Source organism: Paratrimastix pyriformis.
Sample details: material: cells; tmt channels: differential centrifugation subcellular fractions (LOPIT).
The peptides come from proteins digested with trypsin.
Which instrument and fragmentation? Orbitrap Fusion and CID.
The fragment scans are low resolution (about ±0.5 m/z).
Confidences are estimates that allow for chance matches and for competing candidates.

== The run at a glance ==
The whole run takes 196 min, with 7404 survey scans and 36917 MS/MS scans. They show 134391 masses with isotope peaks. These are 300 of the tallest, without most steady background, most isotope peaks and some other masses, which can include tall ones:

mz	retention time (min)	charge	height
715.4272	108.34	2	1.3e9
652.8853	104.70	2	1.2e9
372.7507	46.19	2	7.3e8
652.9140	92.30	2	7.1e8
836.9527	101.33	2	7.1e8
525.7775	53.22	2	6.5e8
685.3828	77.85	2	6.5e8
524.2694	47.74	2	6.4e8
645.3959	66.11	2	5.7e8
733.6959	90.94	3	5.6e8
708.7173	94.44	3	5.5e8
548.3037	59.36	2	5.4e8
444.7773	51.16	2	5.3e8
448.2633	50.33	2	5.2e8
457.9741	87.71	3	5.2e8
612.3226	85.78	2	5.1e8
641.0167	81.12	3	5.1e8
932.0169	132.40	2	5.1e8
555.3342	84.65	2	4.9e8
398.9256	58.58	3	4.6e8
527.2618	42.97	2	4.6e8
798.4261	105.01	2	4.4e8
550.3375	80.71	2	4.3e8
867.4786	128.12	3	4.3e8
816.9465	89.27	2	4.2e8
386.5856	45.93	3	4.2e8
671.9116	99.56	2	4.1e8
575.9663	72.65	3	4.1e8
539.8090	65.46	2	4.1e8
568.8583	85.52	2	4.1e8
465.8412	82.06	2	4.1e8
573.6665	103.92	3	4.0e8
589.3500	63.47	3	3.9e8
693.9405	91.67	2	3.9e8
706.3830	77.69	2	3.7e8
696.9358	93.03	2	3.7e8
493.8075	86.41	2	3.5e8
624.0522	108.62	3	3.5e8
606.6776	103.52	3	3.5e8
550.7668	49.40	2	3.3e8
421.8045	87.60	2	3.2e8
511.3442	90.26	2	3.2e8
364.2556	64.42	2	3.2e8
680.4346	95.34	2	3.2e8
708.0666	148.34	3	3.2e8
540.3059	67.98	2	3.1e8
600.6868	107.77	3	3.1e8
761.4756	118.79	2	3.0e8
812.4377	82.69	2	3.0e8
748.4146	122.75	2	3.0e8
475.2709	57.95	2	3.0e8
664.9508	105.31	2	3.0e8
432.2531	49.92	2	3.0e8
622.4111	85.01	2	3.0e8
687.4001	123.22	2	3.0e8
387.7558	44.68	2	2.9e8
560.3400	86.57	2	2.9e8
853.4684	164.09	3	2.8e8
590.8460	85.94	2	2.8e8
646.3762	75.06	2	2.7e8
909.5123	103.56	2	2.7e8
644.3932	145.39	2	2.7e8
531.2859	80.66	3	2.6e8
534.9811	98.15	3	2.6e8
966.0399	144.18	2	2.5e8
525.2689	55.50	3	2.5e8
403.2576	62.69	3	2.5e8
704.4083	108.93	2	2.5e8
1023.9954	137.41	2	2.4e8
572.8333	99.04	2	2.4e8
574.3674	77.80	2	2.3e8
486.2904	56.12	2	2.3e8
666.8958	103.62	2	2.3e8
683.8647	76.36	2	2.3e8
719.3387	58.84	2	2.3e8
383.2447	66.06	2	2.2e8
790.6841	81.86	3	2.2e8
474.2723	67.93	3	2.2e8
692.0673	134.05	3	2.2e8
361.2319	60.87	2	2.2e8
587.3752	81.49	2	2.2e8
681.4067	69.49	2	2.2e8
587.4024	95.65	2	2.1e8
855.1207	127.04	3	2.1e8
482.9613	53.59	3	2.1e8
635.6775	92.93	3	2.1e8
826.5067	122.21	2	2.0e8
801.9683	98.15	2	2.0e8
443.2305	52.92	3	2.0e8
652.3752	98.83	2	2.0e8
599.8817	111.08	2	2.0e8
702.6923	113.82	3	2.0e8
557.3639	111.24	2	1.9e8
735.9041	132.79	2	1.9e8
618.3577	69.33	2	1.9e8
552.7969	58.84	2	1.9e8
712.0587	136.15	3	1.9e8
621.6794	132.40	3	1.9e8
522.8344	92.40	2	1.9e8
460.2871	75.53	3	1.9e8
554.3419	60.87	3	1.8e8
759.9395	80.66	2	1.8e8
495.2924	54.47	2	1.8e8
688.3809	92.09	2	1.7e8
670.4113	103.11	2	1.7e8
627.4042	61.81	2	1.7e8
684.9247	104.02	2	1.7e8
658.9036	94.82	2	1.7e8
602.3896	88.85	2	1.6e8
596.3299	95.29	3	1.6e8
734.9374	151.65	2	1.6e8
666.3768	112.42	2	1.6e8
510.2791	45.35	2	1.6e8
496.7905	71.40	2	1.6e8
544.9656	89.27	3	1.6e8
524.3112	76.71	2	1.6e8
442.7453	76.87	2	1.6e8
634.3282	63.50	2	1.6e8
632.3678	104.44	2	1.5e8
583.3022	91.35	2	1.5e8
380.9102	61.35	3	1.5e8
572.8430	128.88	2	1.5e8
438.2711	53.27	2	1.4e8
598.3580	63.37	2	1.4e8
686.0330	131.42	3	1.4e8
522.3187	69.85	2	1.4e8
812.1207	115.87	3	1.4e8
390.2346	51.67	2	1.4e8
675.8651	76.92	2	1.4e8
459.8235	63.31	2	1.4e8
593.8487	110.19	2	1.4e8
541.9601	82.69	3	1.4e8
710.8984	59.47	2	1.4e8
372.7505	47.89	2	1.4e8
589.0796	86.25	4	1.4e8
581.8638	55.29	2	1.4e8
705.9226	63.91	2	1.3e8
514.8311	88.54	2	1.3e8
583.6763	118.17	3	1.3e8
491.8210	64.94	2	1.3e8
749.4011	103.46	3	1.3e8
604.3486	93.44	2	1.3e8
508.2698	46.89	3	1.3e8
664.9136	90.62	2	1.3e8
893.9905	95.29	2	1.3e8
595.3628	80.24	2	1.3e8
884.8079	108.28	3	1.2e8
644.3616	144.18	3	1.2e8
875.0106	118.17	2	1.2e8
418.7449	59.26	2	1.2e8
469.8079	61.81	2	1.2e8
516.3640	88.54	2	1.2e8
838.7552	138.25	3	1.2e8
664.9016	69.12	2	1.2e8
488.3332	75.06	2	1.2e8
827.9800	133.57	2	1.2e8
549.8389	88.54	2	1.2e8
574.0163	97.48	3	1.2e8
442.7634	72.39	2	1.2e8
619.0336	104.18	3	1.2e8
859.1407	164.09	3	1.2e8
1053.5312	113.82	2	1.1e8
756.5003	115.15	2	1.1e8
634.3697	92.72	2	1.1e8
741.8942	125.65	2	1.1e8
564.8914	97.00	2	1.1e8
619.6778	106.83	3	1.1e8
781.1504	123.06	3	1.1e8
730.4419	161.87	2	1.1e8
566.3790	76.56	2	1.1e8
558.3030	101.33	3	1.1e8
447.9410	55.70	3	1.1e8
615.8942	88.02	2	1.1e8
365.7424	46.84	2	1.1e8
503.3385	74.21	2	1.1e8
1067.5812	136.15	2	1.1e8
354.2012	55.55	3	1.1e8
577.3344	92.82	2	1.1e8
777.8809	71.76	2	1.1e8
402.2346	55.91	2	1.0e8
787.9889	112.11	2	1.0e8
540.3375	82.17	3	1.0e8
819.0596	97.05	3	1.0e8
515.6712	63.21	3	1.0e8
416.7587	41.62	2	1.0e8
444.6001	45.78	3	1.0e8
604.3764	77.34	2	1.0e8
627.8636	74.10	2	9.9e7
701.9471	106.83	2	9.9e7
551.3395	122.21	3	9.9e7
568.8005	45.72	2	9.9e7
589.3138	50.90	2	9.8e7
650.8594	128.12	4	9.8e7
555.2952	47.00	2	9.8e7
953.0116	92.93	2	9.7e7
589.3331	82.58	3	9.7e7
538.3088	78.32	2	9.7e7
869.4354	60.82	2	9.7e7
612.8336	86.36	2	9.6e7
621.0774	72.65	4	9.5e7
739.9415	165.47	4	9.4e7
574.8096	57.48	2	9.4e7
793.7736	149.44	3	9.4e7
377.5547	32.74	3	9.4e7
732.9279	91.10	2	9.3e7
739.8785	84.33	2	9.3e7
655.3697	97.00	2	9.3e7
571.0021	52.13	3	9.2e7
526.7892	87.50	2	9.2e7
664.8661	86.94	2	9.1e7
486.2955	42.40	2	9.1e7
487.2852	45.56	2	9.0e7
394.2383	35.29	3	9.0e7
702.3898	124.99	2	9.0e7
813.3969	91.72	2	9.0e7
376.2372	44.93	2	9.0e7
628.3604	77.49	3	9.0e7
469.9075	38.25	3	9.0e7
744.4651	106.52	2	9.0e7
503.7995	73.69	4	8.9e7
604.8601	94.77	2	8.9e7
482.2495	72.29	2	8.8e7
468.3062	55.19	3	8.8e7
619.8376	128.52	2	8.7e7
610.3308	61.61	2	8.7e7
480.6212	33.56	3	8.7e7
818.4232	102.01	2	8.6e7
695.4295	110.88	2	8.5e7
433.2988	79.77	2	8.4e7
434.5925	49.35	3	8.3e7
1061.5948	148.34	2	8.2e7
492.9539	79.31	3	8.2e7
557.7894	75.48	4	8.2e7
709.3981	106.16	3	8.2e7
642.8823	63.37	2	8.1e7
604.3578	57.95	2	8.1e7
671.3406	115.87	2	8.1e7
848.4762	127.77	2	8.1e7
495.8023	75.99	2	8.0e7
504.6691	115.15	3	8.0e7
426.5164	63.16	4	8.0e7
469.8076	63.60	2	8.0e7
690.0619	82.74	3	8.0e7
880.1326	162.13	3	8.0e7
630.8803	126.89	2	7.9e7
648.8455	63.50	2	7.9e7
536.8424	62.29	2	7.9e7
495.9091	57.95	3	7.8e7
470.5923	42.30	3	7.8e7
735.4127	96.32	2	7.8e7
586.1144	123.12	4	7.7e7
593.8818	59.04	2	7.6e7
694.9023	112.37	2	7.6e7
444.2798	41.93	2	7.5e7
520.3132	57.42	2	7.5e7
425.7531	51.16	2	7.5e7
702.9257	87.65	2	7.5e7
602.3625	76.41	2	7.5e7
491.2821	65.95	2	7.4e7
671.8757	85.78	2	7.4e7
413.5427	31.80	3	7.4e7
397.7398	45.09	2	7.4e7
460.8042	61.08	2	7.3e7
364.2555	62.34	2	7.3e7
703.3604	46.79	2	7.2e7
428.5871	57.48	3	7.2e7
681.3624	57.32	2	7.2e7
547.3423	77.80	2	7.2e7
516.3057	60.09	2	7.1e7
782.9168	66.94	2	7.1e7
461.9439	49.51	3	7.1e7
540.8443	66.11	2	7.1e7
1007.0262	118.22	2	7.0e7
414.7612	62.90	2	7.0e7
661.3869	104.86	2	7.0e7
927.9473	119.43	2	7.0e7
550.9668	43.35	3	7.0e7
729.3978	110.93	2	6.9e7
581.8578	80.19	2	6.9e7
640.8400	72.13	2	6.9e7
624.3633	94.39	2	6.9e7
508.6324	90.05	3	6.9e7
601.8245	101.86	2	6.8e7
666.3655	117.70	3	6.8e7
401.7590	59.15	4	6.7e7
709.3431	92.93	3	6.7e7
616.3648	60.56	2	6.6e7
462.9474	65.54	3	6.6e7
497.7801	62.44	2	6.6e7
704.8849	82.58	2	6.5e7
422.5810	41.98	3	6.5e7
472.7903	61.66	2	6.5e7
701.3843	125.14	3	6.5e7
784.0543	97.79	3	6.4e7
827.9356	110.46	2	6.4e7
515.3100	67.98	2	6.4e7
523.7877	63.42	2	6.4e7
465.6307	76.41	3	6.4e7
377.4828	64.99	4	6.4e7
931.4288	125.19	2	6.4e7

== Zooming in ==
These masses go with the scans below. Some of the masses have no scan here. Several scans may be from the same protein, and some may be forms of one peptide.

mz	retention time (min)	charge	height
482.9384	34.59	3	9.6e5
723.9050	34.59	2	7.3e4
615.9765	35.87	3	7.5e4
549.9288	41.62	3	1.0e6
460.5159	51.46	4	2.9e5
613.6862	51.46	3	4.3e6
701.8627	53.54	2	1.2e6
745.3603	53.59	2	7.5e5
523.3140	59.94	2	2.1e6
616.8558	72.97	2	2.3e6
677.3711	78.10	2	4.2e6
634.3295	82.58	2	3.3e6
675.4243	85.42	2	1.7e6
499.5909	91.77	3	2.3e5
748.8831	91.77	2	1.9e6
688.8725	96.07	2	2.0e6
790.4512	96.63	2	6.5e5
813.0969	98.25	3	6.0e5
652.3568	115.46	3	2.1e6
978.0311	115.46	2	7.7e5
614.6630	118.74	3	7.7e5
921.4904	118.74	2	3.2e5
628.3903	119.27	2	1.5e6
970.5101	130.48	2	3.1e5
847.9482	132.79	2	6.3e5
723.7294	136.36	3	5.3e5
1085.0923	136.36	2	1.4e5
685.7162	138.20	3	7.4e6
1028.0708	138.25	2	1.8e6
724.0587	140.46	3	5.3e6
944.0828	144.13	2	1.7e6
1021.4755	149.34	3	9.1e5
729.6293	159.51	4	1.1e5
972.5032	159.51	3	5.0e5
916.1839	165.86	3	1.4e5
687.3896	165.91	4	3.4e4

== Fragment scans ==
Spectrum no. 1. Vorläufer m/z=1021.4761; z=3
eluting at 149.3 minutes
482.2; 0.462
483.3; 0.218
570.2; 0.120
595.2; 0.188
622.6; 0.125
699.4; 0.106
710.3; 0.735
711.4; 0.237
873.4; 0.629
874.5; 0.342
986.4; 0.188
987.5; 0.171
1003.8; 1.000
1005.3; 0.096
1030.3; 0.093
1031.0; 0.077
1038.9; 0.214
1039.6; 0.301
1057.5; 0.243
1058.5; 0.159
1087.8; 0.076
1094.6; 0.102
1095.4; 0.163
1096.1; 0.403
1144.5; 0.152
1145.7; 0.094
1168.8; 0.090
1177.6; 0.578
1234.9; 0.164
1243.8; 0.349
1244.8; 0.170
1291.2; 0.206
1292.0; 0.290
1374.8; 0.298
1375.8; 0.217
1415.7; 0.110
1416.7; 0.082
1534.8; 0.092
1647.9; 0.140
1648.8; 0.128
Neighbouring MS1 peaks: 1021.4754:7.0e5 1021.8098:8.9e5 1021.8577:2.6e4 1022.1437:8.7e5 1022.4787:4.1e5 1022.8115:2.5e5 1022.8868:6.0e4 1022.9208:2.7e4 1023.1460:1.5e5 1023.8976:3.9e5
Matches:
1) [TMT6plex]-QLVENSDEVMC[Carbamidomethyl]IDNEALYDIC[Carbamidomethyl]FR: 99%
From: Tubulin beta chain (PAPYR_744, A0ABQ8UUD6)
Fragment assignments: 482.2 y3; 570.2 b3; 595.2 y4; 699.4 b4; 710.3 y5; 711.4 y5 isotope; 873.4 y6; 874.5 y6 isotope; 986.4 y7; 1003.8 b15++; 1038.9 b16++; 1057.5 y8; 1058.5 y8 isotope; 1095.4 b17++; 1144.5 b8; 1145.7 b8 isotope; 1234.9 b19++; 1243.8 b9; 1244.8 b9 isotope; 1291.2 b20++; 1374.8 b10; 1375.8 b10 isotope; 1415.7 y11; 1416.7 y11 isotope; 1534.8 b11; 1647.9 b12; 1648.8 b12 isotope

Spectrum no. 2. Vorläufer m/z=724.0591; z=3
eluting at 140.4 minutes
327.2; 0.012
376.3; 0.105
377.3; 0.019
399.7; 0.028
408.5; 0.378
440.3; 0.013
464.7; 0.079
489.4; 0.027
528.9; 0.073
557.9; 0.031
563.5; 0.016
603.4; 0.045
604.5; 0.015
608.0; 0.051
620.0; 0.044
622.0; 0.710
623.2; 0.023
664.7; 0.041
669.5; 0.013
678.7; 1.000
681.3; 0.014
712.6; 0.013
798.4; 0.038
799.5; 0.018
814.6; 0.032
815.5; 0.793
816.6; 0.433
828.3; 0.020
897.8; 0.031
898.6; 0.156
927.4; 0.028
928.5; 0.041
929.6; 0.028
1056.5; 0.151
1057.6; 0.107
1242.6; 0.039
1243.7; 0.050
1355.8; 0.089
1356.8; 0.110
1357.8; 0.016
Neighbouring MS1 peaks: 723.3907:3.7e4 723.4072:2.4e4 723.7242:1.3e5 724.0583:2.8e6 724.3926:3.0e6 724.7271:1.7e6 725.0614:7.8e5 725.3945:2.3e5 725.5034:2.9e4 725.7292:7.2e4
Matches:
1) [TMT6plex]-NSSYFVEWIPN[Deamidated]NIK[TMT6plex]: 60%
2) [TMT6plex]-NSSYFVEWIPNN[Deamidated]IK[TMT6plex]: 35%
From: Tubulin beta chain (PAPYR_744, A0ABQ8UUD6)
Fragment assignments, assuming the first: 376.3 y1; 377.3 y1 isotope; 408.5 y5++; 489.4 y2; 528.9 b7++; 557.9 y7++; 603.4 y3; 604.5 y3 isotope; 622.0 b8++; 678.7 b9++; 798.4 y5-NH3; 799.5 y5-NH3 isotope; 815.5 y5; 816.6 y5 isotope; 927.4 b6; 928.5 y6; 929.6 y6 isotope; 1056.5 b7; 1057.6 b7 isotope; 1242.6 b8; 1243.7 y8; 1355.8 b9

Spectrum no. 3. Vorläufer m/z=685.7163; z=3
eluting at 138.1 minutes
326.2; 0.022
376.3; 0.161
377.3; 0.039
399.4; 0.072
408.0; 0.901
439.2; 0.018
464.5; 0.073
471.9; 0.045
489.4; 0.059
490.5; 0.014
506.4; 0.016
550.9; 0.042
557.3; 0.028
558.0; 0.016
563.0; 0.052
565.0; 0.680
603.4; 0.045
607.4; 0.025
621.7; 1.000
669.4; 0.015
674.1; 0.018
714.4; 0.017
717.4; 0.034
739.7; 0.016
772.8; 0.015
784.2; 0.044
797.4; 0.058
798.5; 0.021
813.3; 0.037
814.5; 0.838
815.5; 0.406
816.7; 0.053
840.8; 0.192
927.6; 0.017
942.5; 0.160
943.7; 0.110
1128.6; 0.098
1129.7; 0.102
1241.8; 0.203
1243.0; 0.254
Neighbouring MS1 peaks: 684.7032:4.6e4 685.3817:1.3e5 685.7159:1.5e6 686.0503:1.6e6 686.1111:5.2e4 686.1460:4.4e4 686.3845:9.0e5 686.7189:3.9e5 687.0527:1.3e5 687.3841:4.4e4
Matches:
1) [TMT6plex]-SSYFVEWIPNNIK[TMT6plex]: 99%
From: Tubulin beta chain (PAPYR_744, A0ABQ8UUD6)
Fragment assignments: 376.3 y1; 377.3 y1 isotope; 408.0 y5++; 464.5 y6++; 471.9 b6++; 489.4 y2; 490.5 y2 isotope; 557.3 y7++; 565.0 b7++; 603.4 y3; 621.7 b8++ or y8++; 714.4 b4; 717.4 y4; 784.2 b11++; 797.4 y5-NH3; 798.5 y5-NH3 isotope; 813.3 b5; 814.5 y5; 815.5 y5 isotope; 840.8 b12++; 927.6 y6; 942.5 b6; 943.7 b6 isotope; 1128.6 b7; 1241.8 b8

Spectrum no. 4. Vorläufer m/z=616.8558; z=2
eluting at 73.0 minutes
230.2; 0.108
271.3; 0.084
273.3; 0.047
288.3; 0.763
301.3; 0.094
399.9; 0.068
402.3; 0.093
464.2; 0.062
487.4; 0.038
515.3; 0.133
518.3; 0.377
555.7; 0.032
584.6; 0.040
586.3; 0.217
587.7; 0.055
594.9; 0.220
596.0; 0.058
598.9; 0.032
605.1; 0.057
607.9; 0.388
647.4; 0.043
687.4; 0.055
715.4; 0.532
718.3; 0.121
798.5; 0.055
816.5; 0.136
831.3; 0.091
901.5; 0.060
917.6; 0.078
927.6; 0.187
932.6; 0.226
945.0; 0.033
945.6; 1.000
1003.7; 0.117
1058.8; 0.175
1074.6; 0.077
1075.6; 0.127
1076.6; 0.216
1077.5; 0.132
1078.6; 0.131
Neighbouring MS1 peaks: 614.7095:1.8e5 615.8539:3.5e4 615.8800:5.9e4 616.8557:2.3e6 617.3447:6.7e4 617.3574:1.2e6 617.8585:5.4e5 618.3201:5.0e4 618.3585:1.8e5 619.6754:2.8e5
Matches:
1) [TMT6plex]-ATLAETELR: 99%
From: O-acetyl-ADP-ribose deacetylase MACROD2 (PAPYR_2483, A0ABQ8UTI7)
Fragment assignments: 271.3 y2-NH3; 273.3 a1; 288.3 y2; 301.3 b1; 402.3 b2; 487.4 a3; 515.3 b3; 518.3 y4; 586.3 b4; 607.9 p-H2O++; 647.4 y5; 687.4 a5; 715.4 b5; 718.3 y6; 798.5 b6-H2O; 816.5 b6; 831.3 y7; 917.6 a7; 927.6 b7-H2O; 932.6 y8; 945.6 b7; 1058.8 b8

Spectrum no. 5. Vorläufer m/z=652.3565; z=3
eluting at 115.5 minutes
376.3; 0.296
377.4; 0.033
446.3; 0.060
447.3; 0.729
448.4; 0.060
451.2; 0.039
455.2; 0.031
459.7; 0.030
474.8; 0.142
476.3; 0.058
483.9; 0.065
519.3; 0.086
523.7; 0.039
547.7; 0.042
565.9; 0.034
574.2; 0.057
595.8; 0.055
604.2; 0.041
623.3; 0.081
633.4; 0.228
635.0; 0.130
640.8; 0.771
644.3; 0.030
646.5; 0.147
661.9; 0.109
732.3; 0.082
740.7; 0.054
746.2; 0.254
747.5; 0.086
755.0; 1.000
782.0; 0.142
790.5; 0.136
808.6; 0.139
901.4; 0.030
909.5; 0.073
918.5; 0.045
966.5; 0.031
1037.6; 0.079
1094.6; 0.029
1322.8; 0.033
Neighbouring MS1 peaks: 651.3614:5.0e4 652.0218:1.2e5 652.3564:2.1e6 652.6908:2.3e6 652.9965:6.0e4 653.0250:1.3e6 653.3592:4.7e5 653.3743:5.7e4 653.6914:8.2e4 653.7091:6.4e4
Matches:
1) [TMT6plex]-FVFGQTGAGNNWAK[TMT6plex]: 99%
From: Tubulin beta chain (PAPYR_744, A0ABQ8UUD6)
Fragment assignments: 376.3 y1; 447.3 y2; 459.7 y6++; 474.8 b7-H2O++; 476.3 b2; 483.9 b7++; 519.3 b8++; 523.7 y8++; 547.7 b9++; 574.2 y9++; 595.8 b10-H2O++; 623.3 b3; 633.4 y3; 646.5 p-H2O+++; 661.9 b11++; 747.5 y4; 755.0 b12++; 808.6 b5; 901.4 y6-NH3; 909.5 b6; 918.5 y6; 966.5 b7; 1037.6 b8; 1094.6 b9

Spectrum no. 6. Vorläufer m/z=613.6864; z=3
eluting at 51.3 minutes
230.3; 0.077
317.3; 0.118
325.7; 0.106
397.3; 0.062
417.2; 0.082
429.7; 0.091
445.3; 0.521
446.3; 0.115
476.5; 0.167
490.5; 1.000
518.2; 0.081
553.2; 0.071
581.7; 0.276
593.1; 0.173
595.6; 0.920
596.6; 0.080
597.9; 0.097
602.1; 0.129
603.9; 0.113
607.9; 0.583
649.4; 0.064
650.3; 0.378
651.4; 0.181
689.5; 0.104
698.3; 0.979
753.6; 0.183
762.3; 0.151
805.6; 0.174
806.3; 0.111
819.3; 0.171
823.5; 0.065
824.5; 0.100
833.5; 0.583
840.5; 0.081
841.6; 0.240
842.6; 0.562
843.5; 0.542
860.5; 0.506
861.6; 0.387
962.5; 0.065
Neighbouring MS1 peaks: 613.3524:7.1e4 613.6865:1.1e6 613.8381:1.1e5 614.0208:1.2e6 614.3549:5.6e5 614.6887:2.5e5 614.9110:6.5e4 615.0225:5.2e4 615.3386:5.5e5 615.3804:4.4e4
Matches:
1) [TMT6plex]-SQPPPSRPIPPPPSR: 99%
From: RRM domain-containing protein (PAPYR_5114, A0ABQ8UIK3)
Fragment assignments: 317.3 b1; 325.7 y6++; 417.2 a2; 445.3 b2; 446.3 b2 isotope; 490.5 b7++; 553.2 y5; 595.6 b9++; 607.9 p-H2O+++; 649.4 y12++; 650.3 y6; 651.4 y6 isotope; 698.3 y13++; 762.3 y14++; 806.3 b6-NH3; 823.5 b6; 833.5 b14++; 860.5 y8; 962.5 b7-NH3

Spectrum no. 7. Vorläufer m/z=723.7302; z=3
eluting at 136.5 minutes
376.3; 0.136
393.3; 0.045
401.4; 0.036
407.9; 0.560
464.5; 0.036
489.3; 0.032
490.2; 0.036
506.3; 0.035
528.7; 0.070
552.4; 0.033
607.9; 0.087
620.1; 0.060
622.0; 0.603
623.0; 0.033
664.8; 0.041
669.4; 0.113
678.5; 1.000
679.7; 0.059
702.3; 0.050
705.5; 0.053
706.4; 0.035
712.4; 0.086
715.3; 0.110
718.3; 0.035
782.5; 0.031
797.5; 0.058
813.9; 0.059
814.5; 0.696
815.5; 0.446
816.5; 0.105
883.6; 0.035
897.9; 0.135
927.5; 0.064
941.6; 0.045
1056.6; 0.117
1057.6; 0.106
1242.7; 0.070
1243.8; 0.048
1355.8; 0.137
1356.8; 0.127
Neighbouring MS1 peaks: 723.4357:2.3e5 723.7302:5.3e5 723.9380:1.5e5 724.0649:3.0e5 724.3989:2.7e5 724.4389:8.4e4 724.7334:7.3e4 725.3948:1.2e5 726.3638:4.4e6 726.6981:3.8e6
Compared with scan 3, this peptide measures about 114.04 Da heavier. Shared peaks include that scan's y1, y2, y5 and y5++. Moved by the same mass, divided by the ion's charge: that scan's b6 to 1056.6 (b7 here), b6++ to 528.7 (b7++ here), b8 to 1355.8 (b9 here), b12++ to 897.9 (b13++ here).
Matches:
1) [TMT6plex]-NSSYFVEWIPNNIK[TMT6plex]: 90%
From: Tubulin beta chain (PAPYR_744, A0ABQ8UUD6)
Fragment assignments: 376.3 y1; 407.9 y5++; 489.3 y2; 528.7 b7++; 622.0 y8++ or b8++; 669.4 b9-H2O++; 678.5 b9++; 797.5 y5-NH3; 814.5 y5; 815.5 y5 isotope; 897.9 b13++; 1056.6 b7; 1355.8 b9; 1356.8 b9 isotope

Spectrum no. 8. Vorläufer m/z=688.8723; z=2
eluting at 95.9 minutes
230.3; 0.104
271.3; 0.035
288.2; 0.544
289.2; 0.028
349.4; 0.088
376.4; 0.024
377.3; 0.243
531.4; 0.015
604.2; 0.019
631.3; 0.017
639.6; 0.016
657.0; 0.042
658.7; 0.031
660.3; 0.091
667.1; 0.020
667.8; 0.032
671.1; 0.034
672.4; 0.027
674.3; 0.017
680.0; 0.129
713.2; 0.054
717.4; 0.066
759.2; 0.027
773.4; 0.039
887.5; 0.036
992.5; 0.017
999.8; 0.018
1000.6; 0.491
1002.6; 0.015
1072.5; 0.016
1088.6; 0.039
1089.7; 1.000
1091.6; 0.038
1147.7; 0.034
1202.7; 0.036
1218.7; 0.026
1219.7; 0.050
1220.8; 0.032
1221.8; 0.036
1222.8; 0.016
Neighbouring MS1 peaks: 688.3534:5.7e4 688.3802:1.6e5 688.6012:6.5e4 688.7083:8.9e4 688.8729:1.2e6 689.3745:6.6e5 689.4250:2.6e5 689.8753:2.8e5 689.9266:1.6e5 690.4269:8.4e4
Matches:
1) [TMT6plex]-FPGQ[Deamidated]LNSDLR: 99%
From: Tubulin beta chain (PAPYR_744, A0ABQ8UUD6)
Fragment assignments: 271.3 y2-NH3; 288.2 y2; 349.4 a1; 377.3 b1; 531.4 b3; 660.3 b4; 680.0 p-H2O++; 717.4 y6; 773.4 b5; 887.5 b6; 1000.6 y9; 1072.5 b8-NH3; 1089.7 b8; 1202.7 b9

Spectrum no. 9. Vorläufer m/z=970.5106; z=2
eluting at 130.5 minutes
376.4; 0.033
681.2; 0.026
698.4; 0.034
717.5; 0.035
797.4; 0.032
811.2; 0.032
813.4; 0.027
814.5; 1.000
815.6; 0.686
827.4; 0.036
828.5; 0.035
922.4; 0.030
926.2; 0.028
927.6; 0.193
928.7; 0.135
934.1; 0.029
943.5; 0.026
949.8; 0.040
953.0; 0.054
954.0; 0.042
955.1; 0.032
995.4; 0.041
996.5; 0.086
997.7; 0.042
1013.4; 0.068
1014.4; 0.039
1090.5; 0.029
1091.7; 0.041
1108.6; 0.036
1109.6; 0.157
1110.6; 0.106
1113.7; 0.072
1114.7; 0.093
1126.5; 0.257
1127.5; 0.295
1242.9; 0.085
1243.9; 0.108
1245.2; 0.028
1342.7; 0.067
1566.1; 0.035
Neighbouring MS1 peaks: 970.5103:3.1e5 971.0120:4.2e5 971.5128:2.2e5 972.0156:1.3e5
Relative to scan 7, the neutral mass is about 229.16 Da lighter. Shared peaks include that scan's y1 and y5. Moved by the same mass: scan 7's b7 to 827.4, b9 to 1126.5.
Matches:
1) NSSYFVEWIPNNIK[TMT6plex]: 90%
From: Tubulin beta chain (PAPYR_744, A0ABQ8UUD6)
Fragment assignments: 376.4 y1; 681.2 b6-NH3; 698.4 b6; 717.5 y4; 797.4 y5-NH3; 814.5 y5; 827.4 b7; 927.6 y6; 928.7 y6 isotope; 995.4 b8-H2O; 996.5 b8-NH3; 1013.4 b8; 1014.4 b8 isotope; 1108.6 b9-H2O; 1109.6 b9-NH3; 1110.6 b9-NH3 isotope; 1113.7 y7; 1126.5 b9; 1242.9 y8

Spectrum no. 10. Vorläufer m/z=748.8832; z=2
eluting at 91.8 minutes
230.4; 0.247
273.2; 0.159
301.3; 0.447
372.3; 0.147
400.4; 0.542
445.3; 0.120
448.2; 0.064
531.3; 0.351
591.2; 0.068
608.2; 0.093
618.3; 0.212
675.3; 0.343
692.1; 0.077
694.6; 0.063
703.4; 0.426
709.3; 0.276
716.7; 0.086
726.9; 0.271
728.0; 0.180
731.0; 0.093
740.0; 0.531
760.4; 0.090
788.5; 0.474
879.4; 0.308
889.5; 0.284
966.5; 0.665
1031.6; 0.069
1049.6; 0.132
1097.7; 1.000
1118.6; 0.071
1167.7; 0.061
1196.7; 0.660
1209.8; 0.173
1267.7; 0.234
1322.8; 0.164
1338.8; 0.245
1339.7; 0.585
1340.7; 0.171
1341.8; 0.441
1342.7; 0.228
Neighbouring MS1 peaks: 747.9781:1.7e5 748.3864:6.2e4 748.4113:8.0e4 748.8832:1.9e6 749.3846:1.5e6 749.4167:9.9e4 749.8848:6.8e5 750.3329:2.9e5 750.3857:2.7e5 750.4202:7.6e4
Matches:
1) [TMT6plex]-AVMSGITC[Carbamidomethyl]C[Carbamidomethyl]LR: 99%
From: Tubulin beta chain (PAPYR_744, A0ABQ8UUD6)
Fragment assignments: 273.2 a1; 301.3 b1; 372.3 a2; 400.4 b2; 448.2 y3; 531.3 b3; 591.2 y4-NH3; 608.2 y4; 618.3 b4; 675.3 b5; 692.1 y5-NH3; 709.3 y5; 740.0 p-H2O++; 788.5 b6; 879.4 y7; 889.5 b7; 966.5 y8; 1031.6 b8-H2O; 1049.6 b8; 1097.7 y9; 1196.7 y10; 1209.8 b9; 1322.8 b10

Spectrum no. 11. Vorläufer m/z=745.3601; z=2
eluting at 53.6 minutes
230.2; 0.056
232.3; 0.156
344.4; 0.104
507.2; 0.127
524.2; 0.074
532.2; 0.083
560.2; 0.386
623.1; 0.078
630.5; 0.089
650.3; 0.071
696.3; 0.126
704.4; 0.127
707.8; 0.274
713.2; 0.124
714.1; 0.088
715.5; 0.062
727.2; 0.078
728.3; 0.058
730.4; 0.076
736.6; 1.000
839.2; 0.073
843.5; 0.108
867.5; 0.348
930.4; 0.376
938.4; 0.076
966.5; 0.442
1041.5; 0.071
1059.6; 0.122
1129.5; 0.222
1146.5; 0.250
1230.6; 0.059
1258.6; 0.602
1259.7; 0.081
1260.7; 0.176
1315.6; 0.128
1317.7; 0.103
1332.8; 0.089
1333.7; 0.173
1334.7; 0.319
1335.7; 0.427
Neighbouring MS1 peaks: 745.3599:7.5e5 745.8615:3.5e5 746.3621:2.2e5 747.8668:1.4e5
Matches:
1) [TMT6plex]-NSESGYVYEGR: 99%
From: RRM domain-containing protein (PAPYR_5114, A0ABQ8UIK3)
Fragment assignments: 232.3 y2; 344.4 b1; 507.2 y4-NH3; 524.2 y4; 560.2 b3; 704.4 b5; 736.6 p-H2O++; 843.5 y7; 867.5 b6; 930.4 y8; 966.5 b7; 1041.5 y9-H2O; 1059.6 y9; 1129.5 b8 or y10-NH3; 1146.5 y10; 1230.6 a9; 1258.6 b9; 1259.7 b9 isotope; 1315.6 b10

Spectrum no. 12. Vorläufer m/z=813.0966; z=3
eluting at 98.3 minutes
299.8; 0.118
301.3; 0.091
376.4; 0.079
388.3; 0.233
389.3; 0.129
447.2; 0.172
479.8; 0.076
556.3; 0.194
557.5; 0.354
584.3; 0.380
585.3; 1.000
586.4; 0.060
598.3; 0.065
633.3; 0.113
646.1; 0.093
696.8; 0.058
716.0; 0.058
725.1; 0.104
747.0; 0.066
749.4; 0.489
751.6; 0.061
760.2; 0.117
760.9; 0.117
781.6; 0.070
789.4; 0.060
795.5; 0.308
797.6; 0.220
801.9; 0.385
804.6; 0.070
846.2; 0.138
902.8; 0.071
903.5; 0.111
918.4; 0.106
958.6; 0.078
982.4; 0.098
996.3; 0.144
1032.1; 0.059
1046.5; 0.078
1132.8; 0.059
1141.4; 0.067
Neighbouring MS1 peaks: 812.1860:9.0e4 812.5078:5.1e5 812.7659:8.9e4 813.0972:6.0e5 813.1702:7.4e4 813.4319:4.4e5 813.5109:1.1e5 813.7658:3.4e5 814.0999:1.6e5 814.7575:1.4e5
Relative to scan 5, the neutral mass is about 482.22 Da heavier. Shared peaks include scan 5's y1, y2, y3 and y6. Moved by the same mass, divided by the ion's charge: that scan's b2 to 958.6 (b6 here), b7++ to 725.1 (b11++ here), b8++ to 760.2 (b12++ here), b11++ to 902.8 (b15++ here), b12++ to 996.3 (b16++ here).
Matches:
1) [TMT6plex]-RPDNFVFGQTGAGNNWAK[TMT6plex]: 99%
From: Tubulin beta chain (PAPYR_744, A0ABQ8UUD6)
Fragment assignments: 299.8 b3++; 376.4 y1; 447.2 y2; 479.8 b6++; 598.3 b3; 633.3 y3; 646.1 b9++; 716.0 b11-H2O++; 725.1 b11++; 760.2 b12++; 846.2 b14++; 902.8 b15++; 918.4 y6; 958.6 b6; 996.3 b16++; 1046.5 y8

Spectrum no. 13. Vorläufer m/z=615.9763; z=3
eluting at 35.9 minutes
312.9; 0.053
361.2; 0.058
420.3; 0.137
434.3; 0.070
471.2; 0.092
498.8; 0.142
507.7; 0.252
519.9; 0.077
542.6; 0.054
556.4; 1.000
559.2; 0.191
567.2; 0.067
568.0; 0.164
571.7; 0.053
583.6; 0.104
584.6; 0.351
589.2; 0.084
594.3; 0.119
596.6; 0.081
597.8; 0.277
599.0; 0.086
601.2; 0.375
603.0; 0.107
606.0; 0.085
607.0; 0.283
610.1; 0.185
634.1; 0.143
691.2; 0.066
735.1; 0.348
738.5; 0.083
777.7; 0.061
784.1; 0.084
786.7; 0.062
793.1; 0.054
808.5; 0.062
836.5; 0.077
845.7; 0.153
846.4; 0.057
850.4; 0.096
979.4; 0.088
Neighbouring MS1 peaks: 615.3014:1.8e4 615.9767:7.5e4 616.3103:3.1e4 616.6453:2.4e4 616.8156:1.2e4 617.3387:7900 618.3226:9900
Matches:
1) [TMT6plex]-SRPAPEEDTPSTSSR: 99%
From: RRM domain-containing protein (PAPYR_5114, A0ABQ8UIK3)
Fragment assignments: 434.3 b6++; 498.8 b7++; 556.4 b8++; 594.3 y11-H2O++; 597.8 b9-H2O++; 603.0 y11++; 607.0 b9++; 610.1 p-H2O+++; 634.1 y6; 735.1 y7; 738.5 b5; 793.1 b13++; 836.5 b14++; 850.4 y8 or b6-NH3; 979.4 y9

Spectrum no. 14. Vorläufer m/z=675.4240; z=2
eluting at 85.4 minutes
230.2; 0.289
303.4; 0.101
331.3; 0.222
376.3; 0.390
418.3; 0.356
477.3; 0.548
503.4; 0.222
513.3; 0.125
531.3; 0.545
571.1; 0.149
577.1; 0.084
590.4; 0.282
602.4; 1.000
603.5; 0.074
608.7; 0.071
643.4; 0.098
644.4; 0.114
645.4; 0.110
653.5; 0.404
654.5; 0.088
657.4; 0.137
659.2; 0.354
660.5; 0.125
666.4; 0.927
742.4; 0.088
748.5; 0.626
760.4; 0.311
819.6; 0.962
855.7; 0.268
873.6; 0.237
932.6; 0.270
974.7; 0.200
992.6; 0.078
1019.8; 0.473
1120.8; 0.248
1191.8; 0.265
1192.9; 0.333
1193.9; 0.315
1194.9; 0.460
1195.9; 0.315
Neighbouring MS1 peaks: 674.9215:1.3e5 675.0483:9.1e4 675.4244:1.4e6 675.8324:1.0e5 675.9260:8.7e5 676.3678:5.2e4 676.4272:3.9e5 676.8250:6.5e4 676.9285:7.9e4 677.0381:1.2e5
Matches:
1) [TMT6plex]-TSIAASLTK[TMT6plex]: 99%
From: O-acetyl-ADP-ribose deacetylase MACROD2 (PAPYR_2483, A0ABQ8UTI7)
Fragment assignments: 303.4 a1; 331.3 b1; 376.3 y1; 418.3 b2; 477.3 y2; 503.4 a3; 513.3 b3-H2O; 531.3 b3; 590.4 y3; 602.4 b4; 603.5 b4 isotope; 666.4 p-H2O++; 742.4 b6-H2O; 748.5 y5; 760.4 b6; 819.6 y6; 855.7 b7-H2O; 873.6 b7; 932.6 y7; 974.7 b8; 1019.8 y8

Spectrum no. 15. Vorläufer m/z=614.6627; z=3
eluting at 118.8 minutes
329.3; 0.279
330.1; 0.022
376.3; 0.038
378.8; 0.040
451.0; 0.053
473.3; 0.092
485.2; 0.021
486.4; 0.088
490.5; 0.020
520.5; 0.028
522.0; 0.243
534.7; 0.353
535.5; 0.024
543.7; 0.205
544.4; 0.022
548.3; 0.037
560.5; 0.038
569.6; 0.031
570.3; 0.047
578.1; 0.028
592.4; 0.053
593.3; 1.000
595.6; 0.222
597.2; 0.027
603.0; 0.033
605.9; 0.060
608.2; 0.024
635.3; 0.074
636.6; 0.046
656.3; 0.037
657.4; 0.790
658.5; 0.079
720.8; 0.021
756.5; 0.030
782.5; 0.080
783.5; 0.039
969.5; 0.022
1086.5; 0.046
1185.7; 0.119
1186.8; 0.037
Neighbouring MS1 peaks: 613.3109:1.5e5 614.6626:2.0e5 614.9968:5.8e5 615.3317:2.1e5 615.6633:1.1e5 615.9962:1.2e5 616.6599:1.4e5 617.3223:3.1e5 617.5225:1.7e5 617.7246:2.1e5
Matches:
1) [TMT6plex]-MMC[Carbamidomethyl]TFSVVPSPK[TMT6plex]: 99%
From: Tubulin beta chain (PAPYR_744, A0ABQ8UUD6)
Fragment assignments: 329.3 y4++; 376.3 y1; 378.8 y5++; 473.3 y2; 485.2 b6-H2O++; 534.7 b7-H2O++; 543.7 b7++; 560.5 y3; 593.3 b8++; 595.6 y9++; 657.4 y4; 658.5 y4 isotope; 756.5 y5; 969.5 b6-H2O; 1086.5 b7; 1185.7 b8; 1186.8 b8 isotope

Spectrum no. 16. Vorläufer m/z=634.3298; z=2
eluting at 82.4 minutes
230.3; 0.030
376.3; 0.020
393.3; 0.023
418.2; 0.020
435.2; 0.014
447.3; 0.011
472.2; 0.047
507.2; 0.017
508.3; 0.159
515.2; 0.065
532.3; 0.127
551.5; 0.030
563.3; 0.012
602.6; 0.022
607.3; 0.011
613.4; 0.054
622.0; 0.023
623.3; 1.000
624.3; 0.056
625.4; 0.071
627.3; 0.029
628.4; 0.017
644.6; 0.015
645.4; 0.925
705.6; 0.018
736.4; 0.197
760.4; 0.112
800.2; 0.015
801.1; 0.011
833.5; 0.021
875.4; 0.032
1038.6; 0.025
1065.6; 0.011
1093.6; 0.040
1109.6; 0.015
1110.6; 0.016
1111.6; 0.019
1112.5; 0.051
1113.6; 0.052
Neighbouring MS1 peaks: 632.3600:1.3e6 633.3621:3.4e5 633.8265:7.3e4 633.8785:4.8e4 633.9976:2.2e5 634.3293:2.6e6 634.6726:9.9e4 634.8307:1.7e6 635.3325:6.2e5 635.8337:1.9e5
Matches:
1) [TMT6plex]-YDDLPPYR: 99%
From: RRM domain-containing protein (PAPYR_5114, A0ABQ8UIK3)
Fragment assignments: 393.3 b1; 435.2 y3; 508.3 b2; 515.2 y4-NH3; 532.3 y4; 623.3 b3; 624.3 b3 isotope; 625.4 p-H2O++; 627.3 y5-H2O; 645.4 y5; 736.4 b4; 760.4 y6; 833.5 b5; 875.4 y7; 1093.6 b7

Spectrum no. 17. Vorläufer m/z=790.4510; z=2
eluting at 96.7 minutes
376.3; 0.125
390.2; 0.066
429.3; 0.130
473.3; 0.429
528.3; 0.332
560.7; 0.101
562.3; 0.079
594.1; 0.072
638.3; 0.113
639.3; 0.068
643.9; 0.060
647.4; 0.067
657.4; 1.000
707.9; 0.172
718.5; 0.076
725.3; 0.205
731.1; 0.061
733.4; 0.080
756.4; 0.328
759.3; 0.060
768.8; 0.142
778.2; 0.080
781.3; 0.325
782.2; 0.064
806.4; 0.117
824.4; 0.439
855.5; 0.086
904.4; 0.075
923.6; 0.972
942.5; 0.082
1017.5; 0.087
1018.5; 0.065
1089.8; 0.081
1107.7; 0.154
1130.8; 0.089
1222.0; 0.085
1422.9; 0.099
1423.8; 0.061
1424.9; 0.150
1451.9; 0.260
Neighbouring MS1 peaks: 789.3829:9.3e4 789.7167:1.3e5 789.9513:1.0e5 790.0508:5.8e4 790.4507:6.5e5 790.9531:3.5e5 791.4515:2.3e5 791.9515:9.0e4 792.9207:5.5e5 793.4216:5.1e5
Compared with scan 15, the neutral mass is about 262.08 Da lighter. Shared peaks include that scan's y1, y2, y4 and y5. Moved by the same mass: scan 15's b7 to 824.4 (b5 here), b8 to 923.6 (b6 here).
Matches:
1) [TMT6plex]-C[Carbamidomethyl]TFSVVPSPK[TMT6plex]: 99%
From: Tubulin beta chain (PAPYR_744, A0ABQ8UUD6)
Fragment assignments: 376.3 y1; 390.2 b1; 473.3 y2; 638.3 b3; 657.4 y4; 725.3 b4; 756.4 y5; 781.3 p-H2O++; 806.4 b5-H2O; 824.4 b5; 855.5 y6; 923.6 b6; 942.5 y7; 1089.8 y8; 1107.7 b8

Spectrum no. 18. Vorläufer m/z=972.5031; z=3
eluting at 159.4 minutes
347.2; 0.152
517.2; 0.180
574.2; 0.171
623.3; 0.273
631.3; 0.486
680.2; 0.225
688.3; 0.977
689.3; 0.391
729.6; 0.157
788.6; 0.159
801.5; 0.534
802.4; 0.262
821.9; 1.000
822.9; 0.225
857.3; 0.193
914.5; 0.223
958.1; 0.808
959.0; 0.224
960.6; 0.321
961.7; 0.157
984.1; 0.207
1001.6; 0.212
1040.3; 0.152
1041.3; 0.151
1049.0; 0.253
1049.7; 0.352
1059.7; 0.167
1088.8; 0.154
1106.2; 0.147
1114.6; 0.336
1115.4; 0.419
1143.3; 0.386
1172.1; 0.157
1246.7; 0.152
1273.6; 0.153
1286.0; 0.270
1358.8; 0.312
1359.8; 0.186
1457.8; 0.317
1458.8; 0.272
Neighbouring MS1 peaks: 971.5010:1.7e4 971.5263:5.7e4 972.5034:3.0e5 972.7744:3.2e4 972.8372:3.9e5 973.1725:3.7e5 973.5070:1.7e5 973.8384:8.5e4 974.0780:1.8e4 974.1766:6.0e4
Matches:
1) [TMT6plex]-GDSTQLEVDAIVNAANSSLLGGGGIDGR: 99%
From: O-acetyl-ADP-ribose deacetylase MACROD2 (PAPYR_2483, A0ABQ8UTI7)
Fragment assignments: 347.2 y3; 517.2 y5; 574.2 y6; 631.3 y7; 688.3 y8; 689.3 y8 isotope; 729.6 b12++ or y16++; 801.5 y9; 802.4 y9 isotope; 821.9 b14++; 857.3 b15++; 914.5 y10 or b16++; 958.1 b17++; 960.6 b7; 961.7 b7 isotope; 1001.6 y11 or b18++; 1049.0 b19-H2O++; 1059.7 b8; 1088.8 y12; 1114.6 b20++; 1143.3 b21++; 1273.6 y14; 1358.8 b11; 1359.8 b11 isotope; 1457.8 b12

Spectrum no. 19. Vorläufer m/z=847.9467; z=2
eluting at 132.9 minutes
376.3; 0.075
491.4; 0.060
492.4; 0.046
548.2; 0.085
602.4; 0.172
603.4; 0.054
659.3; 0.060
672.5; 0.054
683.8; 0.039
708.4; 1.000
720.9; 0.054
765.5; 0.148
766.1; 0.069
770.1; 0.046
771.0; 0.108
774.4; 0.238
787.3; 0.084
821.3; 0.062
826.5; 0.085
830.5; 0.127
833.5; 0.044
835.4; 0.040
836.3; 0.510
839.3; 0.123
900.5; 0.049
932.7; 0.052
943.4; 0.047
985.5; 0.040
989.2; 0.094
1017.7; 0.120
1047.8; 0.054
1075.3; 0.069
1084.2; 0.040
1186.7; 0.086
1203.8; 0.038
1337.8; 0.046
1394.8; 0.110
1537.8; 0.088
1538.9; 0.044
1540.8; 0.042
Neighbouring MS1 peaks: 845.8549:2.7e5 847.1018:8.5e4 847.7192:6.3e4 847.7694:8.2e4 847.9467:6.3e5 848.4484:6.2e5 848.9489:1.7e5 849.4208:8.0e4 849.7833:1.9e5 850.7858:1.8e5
Matches:
1) [TMT6plex]-AGPFGQIFRPDNF: 99%
From: Tubulin beta chain (PAPYR_744, A0ABQ8UUD6)
Fragment assignments: 602.4 b4; 603.4 b4 isotope; 659.3 b5; 708.4 b11++; 765.5 b12++; 787.3 b6; 839.3 p-H2O++; 900.5 b7; 1047.8 b8; 1186.7 b9-NH3; 1203.8 b9; 1337.8 y11; 1394.8 y12

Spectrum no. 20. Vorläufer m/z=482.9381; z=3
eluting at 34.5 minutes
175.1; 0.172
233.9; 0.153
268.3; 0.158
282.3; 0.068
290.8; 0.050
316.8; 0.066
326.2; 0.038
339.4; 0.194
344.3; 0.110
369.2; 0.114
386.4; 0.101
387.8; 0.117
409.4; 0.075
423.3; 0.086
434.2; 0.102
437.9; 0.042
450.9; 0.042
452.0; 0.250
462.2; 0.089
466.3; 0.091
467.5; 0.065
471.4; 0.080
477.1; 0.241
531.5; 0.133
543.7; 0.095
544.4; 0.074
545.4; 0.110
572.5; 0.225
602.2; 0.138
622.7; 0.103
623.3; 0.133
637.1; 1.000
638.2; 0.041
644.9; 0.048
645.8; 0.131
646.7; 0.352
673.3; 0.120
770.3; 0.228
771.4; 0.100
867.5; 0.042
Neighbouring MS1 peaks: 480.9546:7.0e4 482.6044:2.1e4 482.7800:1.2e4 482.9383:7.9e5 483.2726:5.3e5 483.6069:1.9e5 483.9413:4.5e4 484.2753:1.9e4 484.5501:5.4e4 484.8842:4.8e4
Matches:
1) [TMT6plex]-RPPPPAGPSGER: 99%
From: RRM domain-containing protein (PAPYR_5114, A0ABQ8UIK3)
Fragment assignments: 175.1 y1; 290.8 b3++; 339.4 b4++; 386.4 b1; 387.8 b5++; 423.3 b6++; 434.2 y9++; 452.0 b7++; 466.3 b2-NH3; 477.1 p-H2O+++; 531.5 y11++; 543.7 b9++; 545.4 y5; 572.5 b10++; 602.2 y6; 637.1 b11++; 673.3 y7; 770.3 y8; 771.4 y8 isotope; 867.5 y9

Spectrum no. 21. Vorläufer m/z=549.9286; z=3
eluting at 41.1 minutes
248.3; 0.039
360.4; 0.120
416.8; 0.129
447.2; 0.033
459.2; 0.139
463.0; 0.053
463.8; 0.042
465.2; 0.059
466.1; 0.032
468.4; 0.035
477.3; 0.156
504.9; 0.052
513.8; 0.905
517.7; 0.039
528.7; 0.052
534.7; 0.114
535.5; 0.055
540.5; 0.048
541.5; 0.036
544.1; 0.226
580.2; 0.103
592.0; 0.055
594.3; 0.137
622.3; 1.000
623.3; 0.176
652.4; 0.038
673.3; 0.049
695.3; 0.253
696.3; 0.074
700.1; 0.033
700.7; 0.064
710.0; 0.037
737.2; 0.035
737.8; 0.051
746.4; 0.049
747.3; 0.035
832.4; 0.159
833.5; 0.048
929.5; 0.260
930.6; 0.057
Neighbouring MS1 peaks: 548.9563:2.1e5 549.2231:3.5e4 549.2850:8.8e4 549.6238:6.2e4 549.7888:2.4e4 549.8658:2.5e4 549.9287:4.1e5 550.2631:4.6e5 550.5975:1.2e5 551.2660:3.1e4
Matches:
1) [TMT6plex]-DGGYPPHDNYQR: 99%
From: RRM domain-containing protein (PAPYR_5114, A0ABQ8UIK3)
Fragment assignments: 360.4 b5++; 416.8 y6++; 459.2 b3; 465.2 y7++; 477.3 b7++; 513.8 y8++; 534.7 b8++; 544.1 p-H2O+++; 580.2 y4; 592.0 b9++; 594.3 a4; 622.3 b4; 623.3 b4 isotope; 652.4 y11++; 673.3 b10++; 695.3 y5; 696.3 y5 isotope; 832.4 y6; 833.5 y6 isotope; 929.5 y7; 930.6 y7 isotope

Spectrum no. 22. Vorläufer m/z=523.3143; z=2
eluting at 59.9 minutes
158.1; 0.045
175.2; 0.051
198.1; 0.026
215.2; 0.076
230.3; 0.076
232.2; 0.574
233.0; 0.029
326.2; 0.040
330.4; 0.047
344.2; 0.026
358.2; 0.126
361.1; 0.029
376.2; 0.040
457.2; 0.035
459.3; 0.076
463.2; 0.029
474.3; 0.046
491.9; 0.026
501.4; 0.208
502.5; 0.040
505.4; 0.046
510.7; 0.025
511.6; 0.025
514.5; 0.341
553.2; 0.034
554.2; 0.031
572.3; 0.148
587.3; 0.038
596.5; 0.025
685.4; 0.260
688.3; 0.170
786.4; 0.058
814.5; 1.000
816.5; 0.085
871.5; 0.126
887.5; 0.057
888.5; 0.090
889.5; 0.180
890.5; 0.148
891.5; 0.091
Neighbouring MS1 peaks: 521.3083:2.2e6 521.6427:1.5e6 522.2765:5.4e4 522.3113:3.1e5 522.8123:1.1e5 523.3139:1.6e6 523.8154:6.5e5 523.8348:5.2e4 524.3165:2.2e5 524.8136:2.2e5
Matches:
1) [TMT6plex]-QTLLEGR: 99%
From: O-acetyl-ADP-ribose deacetylase MACROD2 (PAPYR_2483, A0ABQ8UTI7)
Fragment assignments: 158.1 y1-NH3; 175.2 y1; 215.2 y2-NH3; 232.2 y2; 330.4 a1; 344.2 y3-NH3; 358.2 b1; 361.1 y3; 457.2 y4-NH3; 459.3 b2; 474.3 y4; 514.5 p-H2O++; 572.3 b3; 587.3 y5; 685.4 b4; 688.3 y6; 814.5 b5; 871.5 b6

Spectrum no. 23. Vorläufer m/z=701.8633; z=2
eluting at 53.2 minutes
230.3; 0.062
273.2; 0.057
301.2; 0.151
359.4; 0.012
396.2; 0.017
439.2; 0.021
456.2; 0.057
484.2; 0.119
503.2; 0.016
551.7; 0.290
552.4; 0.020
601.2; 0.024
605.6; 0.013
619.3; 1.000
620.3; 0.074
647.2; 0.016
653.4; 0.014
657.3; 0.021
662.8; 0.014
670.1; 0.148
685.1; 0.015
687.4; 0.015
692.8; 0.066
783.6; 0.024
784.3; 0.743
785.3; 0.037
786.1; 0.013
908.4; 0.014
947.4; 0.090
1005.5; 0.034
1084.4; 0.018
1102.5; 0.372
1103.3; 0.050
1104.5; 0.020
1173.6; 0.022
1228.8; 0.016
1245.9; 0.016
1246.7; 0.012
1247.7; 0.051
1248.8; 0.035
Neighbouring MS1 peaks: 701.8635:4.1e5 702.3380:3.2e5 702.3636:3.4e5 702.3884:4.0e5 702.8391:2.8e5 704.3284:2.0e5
Matches:
1) [TMT6plex]-APPSSDYPPSR: 99%
From: RRM domain-containing protein (PAPYR_5114, A0ABQ8UIK3)
Fragment assignments: 273.2 a1; 301.2 b1; 439.2 y4-NH3; 456.2 y4; 551.7 y10++; 601.2 y5-H2O; 619.3 y5; 620.3 y5 isotope; 692.8 p-H2O++; 784.3 b6; 785.3 b6 isotope; 947.4 b7; 1005.5 y9; 1102.5 y10; 1103.3 y10 isotope

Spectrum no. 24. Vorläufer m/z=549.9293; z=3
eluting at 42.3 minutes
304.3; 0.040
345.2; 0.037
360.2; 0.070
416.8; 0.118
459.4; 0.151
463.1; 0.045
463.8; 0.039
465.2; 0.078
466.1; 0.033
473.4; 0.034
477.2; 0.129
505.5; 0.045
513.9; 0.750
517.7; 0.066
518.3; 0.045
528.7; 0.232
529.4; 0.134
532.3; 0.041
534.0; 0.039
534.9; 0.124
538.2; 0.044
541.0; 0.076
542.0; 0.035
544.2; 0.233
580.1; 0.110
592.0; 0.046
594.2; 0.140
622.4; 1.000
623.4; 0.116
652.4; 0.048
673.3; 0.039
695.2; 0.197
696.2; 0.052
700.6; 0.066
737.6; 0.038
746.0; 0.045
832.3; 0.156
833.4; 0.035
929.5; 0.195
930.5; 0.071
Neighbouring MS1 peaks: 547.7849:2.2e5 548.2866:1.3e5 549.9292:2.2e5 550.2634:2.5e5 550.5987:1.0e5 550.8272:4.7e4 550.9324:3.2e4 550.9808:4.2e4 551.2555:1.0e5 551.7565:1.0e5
The same precursor as scan 21. The peaks in common include scan 21's y4, y5, y6, y6++, y7, y7++, y8++ and y11++.
Matches:
1) [TMT6plex]-DGGYPPHDNYQR: 99%
From: RRM domain-containing protein (PAPYR_5114, A0ABQ8UIK3)
Fragment assignments: 345.2 b1; 416.8 y6++; 459.4 b3; 465.2 y7++; 477.2 b7++; 513.9 y8++; 534.9 b8++; 544.2 p-H2O+++; 580.1 y4; 592.0 b9++; 594.2 a4; 622.4 b4; 623.4 b4 isotope; 652.4 y11++; 673.3 b10++; 695.2 y5; 696.2 y5 isotope; 737.6 b11++; 832.3 y6; 833.4 y6 isotope; 929.5 y7; 930.5 y7 isotope

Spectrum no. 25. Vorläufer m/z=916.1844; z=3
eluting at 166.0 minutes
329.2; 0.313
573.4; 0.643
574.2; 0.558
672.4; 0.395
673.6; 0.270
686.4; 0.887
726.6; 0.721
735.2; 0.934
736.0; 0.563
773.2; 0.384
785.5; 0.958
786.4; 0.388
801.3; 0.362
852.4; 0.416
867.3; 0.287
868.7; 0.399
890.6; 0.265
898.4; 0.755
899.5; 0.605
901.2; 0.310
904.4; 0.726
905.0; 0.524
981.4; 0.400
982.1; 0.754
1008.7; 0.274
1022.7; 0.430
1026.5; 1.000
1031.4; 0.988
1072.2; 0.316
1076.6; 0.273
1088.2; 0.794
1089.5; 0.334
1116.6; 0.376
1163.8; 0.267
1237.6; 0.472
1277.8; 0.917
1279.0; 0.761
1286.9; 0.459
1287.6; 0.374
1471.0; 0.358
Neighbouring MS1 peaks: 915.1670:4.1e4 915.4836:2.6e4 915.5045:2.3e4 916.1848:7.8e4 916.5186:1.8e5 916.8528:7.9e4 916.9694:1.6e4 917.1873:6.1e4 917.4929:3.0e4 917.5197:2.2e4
Matches:
1) [TMT6plex]-VPFVLQYSNPSGTTGALVIGELVR: 90%
From: ALG3 protein (PAPYR_10632, A0ABQ8U8D8)
Fragment assignments: 329.2 b1; 573.4 b3 or y5; 672.4 b4; 686.4 y6; 785.5 y7 or b5; 981.4 y19++ or b17++; 1008.7 y10-H2O; 1026.5 y10; 1031.4 b18++; 1076.6 b7; 1116.6 b20++; 1163.8 b8; 1237.6 b22++; 1277.8 b9 or b23-H2O++; 1286.9 b23++

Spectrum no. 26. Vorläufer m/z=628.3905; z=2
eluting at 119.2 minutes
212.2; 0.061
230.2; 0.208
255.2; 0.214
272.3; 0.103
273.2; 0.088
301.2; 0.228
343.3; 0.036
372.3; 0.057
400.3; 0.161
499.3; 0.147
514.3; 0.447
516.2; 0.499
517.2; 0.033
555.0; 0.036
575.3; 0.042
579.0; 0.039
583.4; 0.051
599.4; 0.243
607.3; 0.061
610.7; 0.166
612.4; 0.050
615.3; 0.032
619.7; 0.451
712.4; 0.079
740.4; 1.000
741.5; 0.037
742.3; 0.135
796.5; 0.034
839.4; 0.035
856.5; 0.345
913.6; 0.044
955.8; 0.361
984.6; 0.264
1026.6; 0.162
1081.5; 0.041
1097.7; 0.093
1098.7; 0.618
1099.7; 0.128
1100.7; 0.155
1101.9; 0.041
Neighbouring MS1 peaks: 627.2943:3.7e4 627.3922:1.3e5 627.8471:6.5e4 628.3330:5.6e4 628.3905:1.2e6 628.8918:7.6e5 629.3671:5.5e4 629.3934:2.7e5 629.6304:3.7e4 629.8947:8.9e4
Matches:
1) [TMT6plex]-AVNLIPFPR: 99%
From: Tubulin beta chain (PAPYR_744, A0ABQ8UUD6)
Fragment assignments: 255.2 y2-NH3; 272.3 y2; 301.2 b1; 372.3 a2; 400.3 b2; 499.3 y4-NH3; 514.3 b3; 516.2 y4; 517.2 y4 isotope; 599.4 a4; 612.4 y5-NH3; 619.7 p-H2O++; 712.4 a5; 740.4 b5; 741.5 b5 isotope; 742.3 y6; 856.5 y7; 955.8 y8; 984.6 b7; 1081.5 b8

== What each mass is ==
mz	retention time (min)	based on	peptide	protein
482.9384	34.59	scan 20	[TMT6plex]-RPPPPAGPSGER	RRM domain-containing protein (A0ABQ8UIK3)
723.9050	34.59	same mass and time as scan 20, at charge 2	[TMT6plex]-RPPPPAGPSGER	RRM domain-containing protein (A0ABQ8UIK3)
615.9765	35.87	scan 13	[TMT6plex]-SRPAPEEDTPSTSSR	RRM domain-containing protein (A0ABQ8UIK3)
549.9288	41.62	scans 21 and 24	[TMT6plex]-DGGYPPHDNYQR	RRM domain-containing protein (A0ABQ8UIK3)
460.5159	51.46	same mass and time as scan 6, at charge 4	[TMT6plex]-SQPPPSRPIPPPPSR	RRM domain-containing protein (A0ABQ8UIK3)
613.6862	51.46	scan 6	[TMT6plex]-SQPPPSRPIPPPPSR	RRM domain-containing protein (A0ABQ8UIK3)
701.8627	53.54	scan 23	[TMT6plex]-APPSSDYPPSR	RRM domain-containing protein (A0ABQ8UIK3)
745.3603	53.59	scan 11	[TMT6plex]-NSESGYVYEGR	RRM domain-containing protein (A0ABQ8UIK3)
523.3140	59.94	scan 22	[TMT6plex]-QTLLEGR	O-acetyl-ADP-ribose deacetylase MACROD2 (A0ABQ8UTI7)
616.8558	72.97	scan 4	[TMT6plex]-ATLAETELR	O-acetyl-ADP-ribose deacetylase MACROD2 (A0ABQ8UTI7)
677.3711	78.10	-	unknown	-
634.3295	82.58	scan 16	[TMT6plex]-YDDLPPYR	RRM domain-containing protein (A0ABQ8UIK3)
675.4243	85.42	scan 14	[TMT6plex]-TSIAASLTK[TMT6plex]	O-acetyl-ADP-ribose deacetylase MACROD2 (A0ABQ8UTI7)
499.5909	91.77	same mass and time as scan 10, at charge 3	[TMT6plex]-AVMSGITC[Carbamidomethyl]C[Carbamidomethyl]LR	Tubulin beta chain (A0ABQ8UUD6)
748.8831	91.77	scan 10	[TMT6plex]-AVMSGITC[Carbamidomethyl]C[Carbamidomethyl]LR	Tubulin beta chain (A0ABQ8UUD6)
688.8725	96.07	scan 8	[TMT6plex]-FPGQ[Deamidated]LNSDLR	Tubulin beta chain (A0ABQ8UUD6)
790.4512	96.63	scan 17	[TMT6plex]-C[Carbamidomethyl]TFSVVPSPK[TMT6plex]	Tubulin beta chain (A0ABQ8UUD6)
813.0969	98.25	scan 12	[TMT6plex]-RPDNFVFGQTGAGNNWAK[TMT6plex]	Tubulin beta chain (A0ABQ8UUD6)
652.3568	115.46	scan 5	[TMT6plex]-FVFGQTGAGNNWAK[TMT6plex]	Tubulin beta chain (A0ABQ8UUD6)
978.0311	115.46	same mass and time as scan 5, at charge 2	[TMT6plex]-FVFGQTGAGNNWAK[TMT6plex]	Tubulin beta chain (A0ABQ8UUD6)
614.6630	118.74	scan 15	[TMT6plex]-MMC[Carbamidomethyl]TFSVVPSPK[TMT6plex]	Tubulin beta chain (A0ABQ8UUD6)
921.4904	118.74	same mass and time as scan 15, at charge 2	[TMT6plex]-MMC[Carbamidomethyl]TFSVVPSPK[TMT6plex]	Tubulin beta chain (A0ABQ8UUD6)
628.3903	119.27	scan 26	[TMT6plex]-AVNLIPFPR	Tubulin beta chain (A0ABQ8UUD6)
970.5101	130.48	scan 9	NSSYFVEWIPNNIK[TMT6plex]	Tubulin beta chain (A0ABQ8UUD6)
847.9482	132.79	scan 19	[TMT6plex]-AGPFGQIFRPDNF	Tubulin beta chain (A0ABQ8UUD6)
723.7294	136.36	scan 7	[TMT6plex]-NSSYFVEWIPNNIK[TMT6plex]	Tubulin beta chain (A0ABQ8UUD6)
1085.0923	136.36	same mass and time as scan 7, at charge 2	[TMT6plex]-NSSYFVEWIPNNIK[TMT6plex]	Tubulin beta chain (A0ABQ8UUD6)
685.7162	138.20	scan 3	[TMT6plex]-SSYFVEWIPNNIK[TMT6plex]	Tubulin beta chain (A0ABQ8UUD6)
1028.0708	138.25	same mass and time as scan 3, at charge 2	[TMT6plex]-SSYFVEWIPNNIK[TMT6plex]	Tubulin beta chain (A0ABQ8UUD6)
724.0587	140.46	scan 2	[TMT6plex]-NSSYFVEWIPN[Deamidated]NIK[TMT6plex] (site uncertain)	Tubulin beta chain (A0ABQ8UUD6)
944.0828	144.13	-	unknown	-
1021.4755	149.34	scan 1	[TMT6plex]-QLVENSDEVMC[Carbamidomethyl]IDNEALYDIC[Carbamidomethyl]FR	Tubulin beta chain (A0ABQ8UUD6)
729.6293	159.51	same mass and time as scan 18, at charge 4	[TMT6plex]-GDSTQLEVDAIVNAANSSLLGGGGIDGR	O-acetyl-ADP-ribose deacetylase MACROD2 (A0ABQ8UTI7)
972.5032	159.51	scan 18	[TMT6plex]-GDSTQLEVDAIVNAANSSLLGGGGIDGR	O-acetyl-ADP-ribose deacetylase MACROD2 (A0ABQ8UTI7)
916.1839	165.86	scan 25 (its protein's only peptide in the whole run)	[TMT6plex]-VPFVLQYSNPSGTTGALVIGELVR	ALG3 protein (A0ABQ8U8D8) (rests on one peptide)
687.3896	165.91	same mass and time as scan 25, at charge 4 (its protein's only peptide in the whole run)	[TMT6plex]-VPFVLQYSNPSGTTGALVIGELVR	ALG3 protein (A0ABQ8U8D8) (rests on one peptide)

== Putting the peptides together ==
- Scans 1, 2, 3, 5, 7, 8, 9, 10, 12, 15, 17, 19 and 26: 11 peptides of Tubulin beta chain (PAPYR_744, A0ABQ8UUD6). These scans cover residues 78-103, 163-174, 191-213, 231-251, 254-262 and 337-350 of its 452 residues.
- Scans 4, 14, 18 and 22: 4 peptides of O-acetyl-ADP-ribose deacetylase MACROD2 (PAPYR_2483, A0ABQ8UTI7). These scans cover residues 97-103, 106-114, 159-186 and 420-428 of its 723 residues.
- Scans 6, 11, 13, 16, 20, 21, 23 and 24: 7 peptides of RRM domain-containing protein (PAPYR_5114, A0ABQ8UIK3). These scans cover residues 166-180, 376-386, 470-480, 492-506, 536-543, 589-600 and 605-616 of its 744 residues.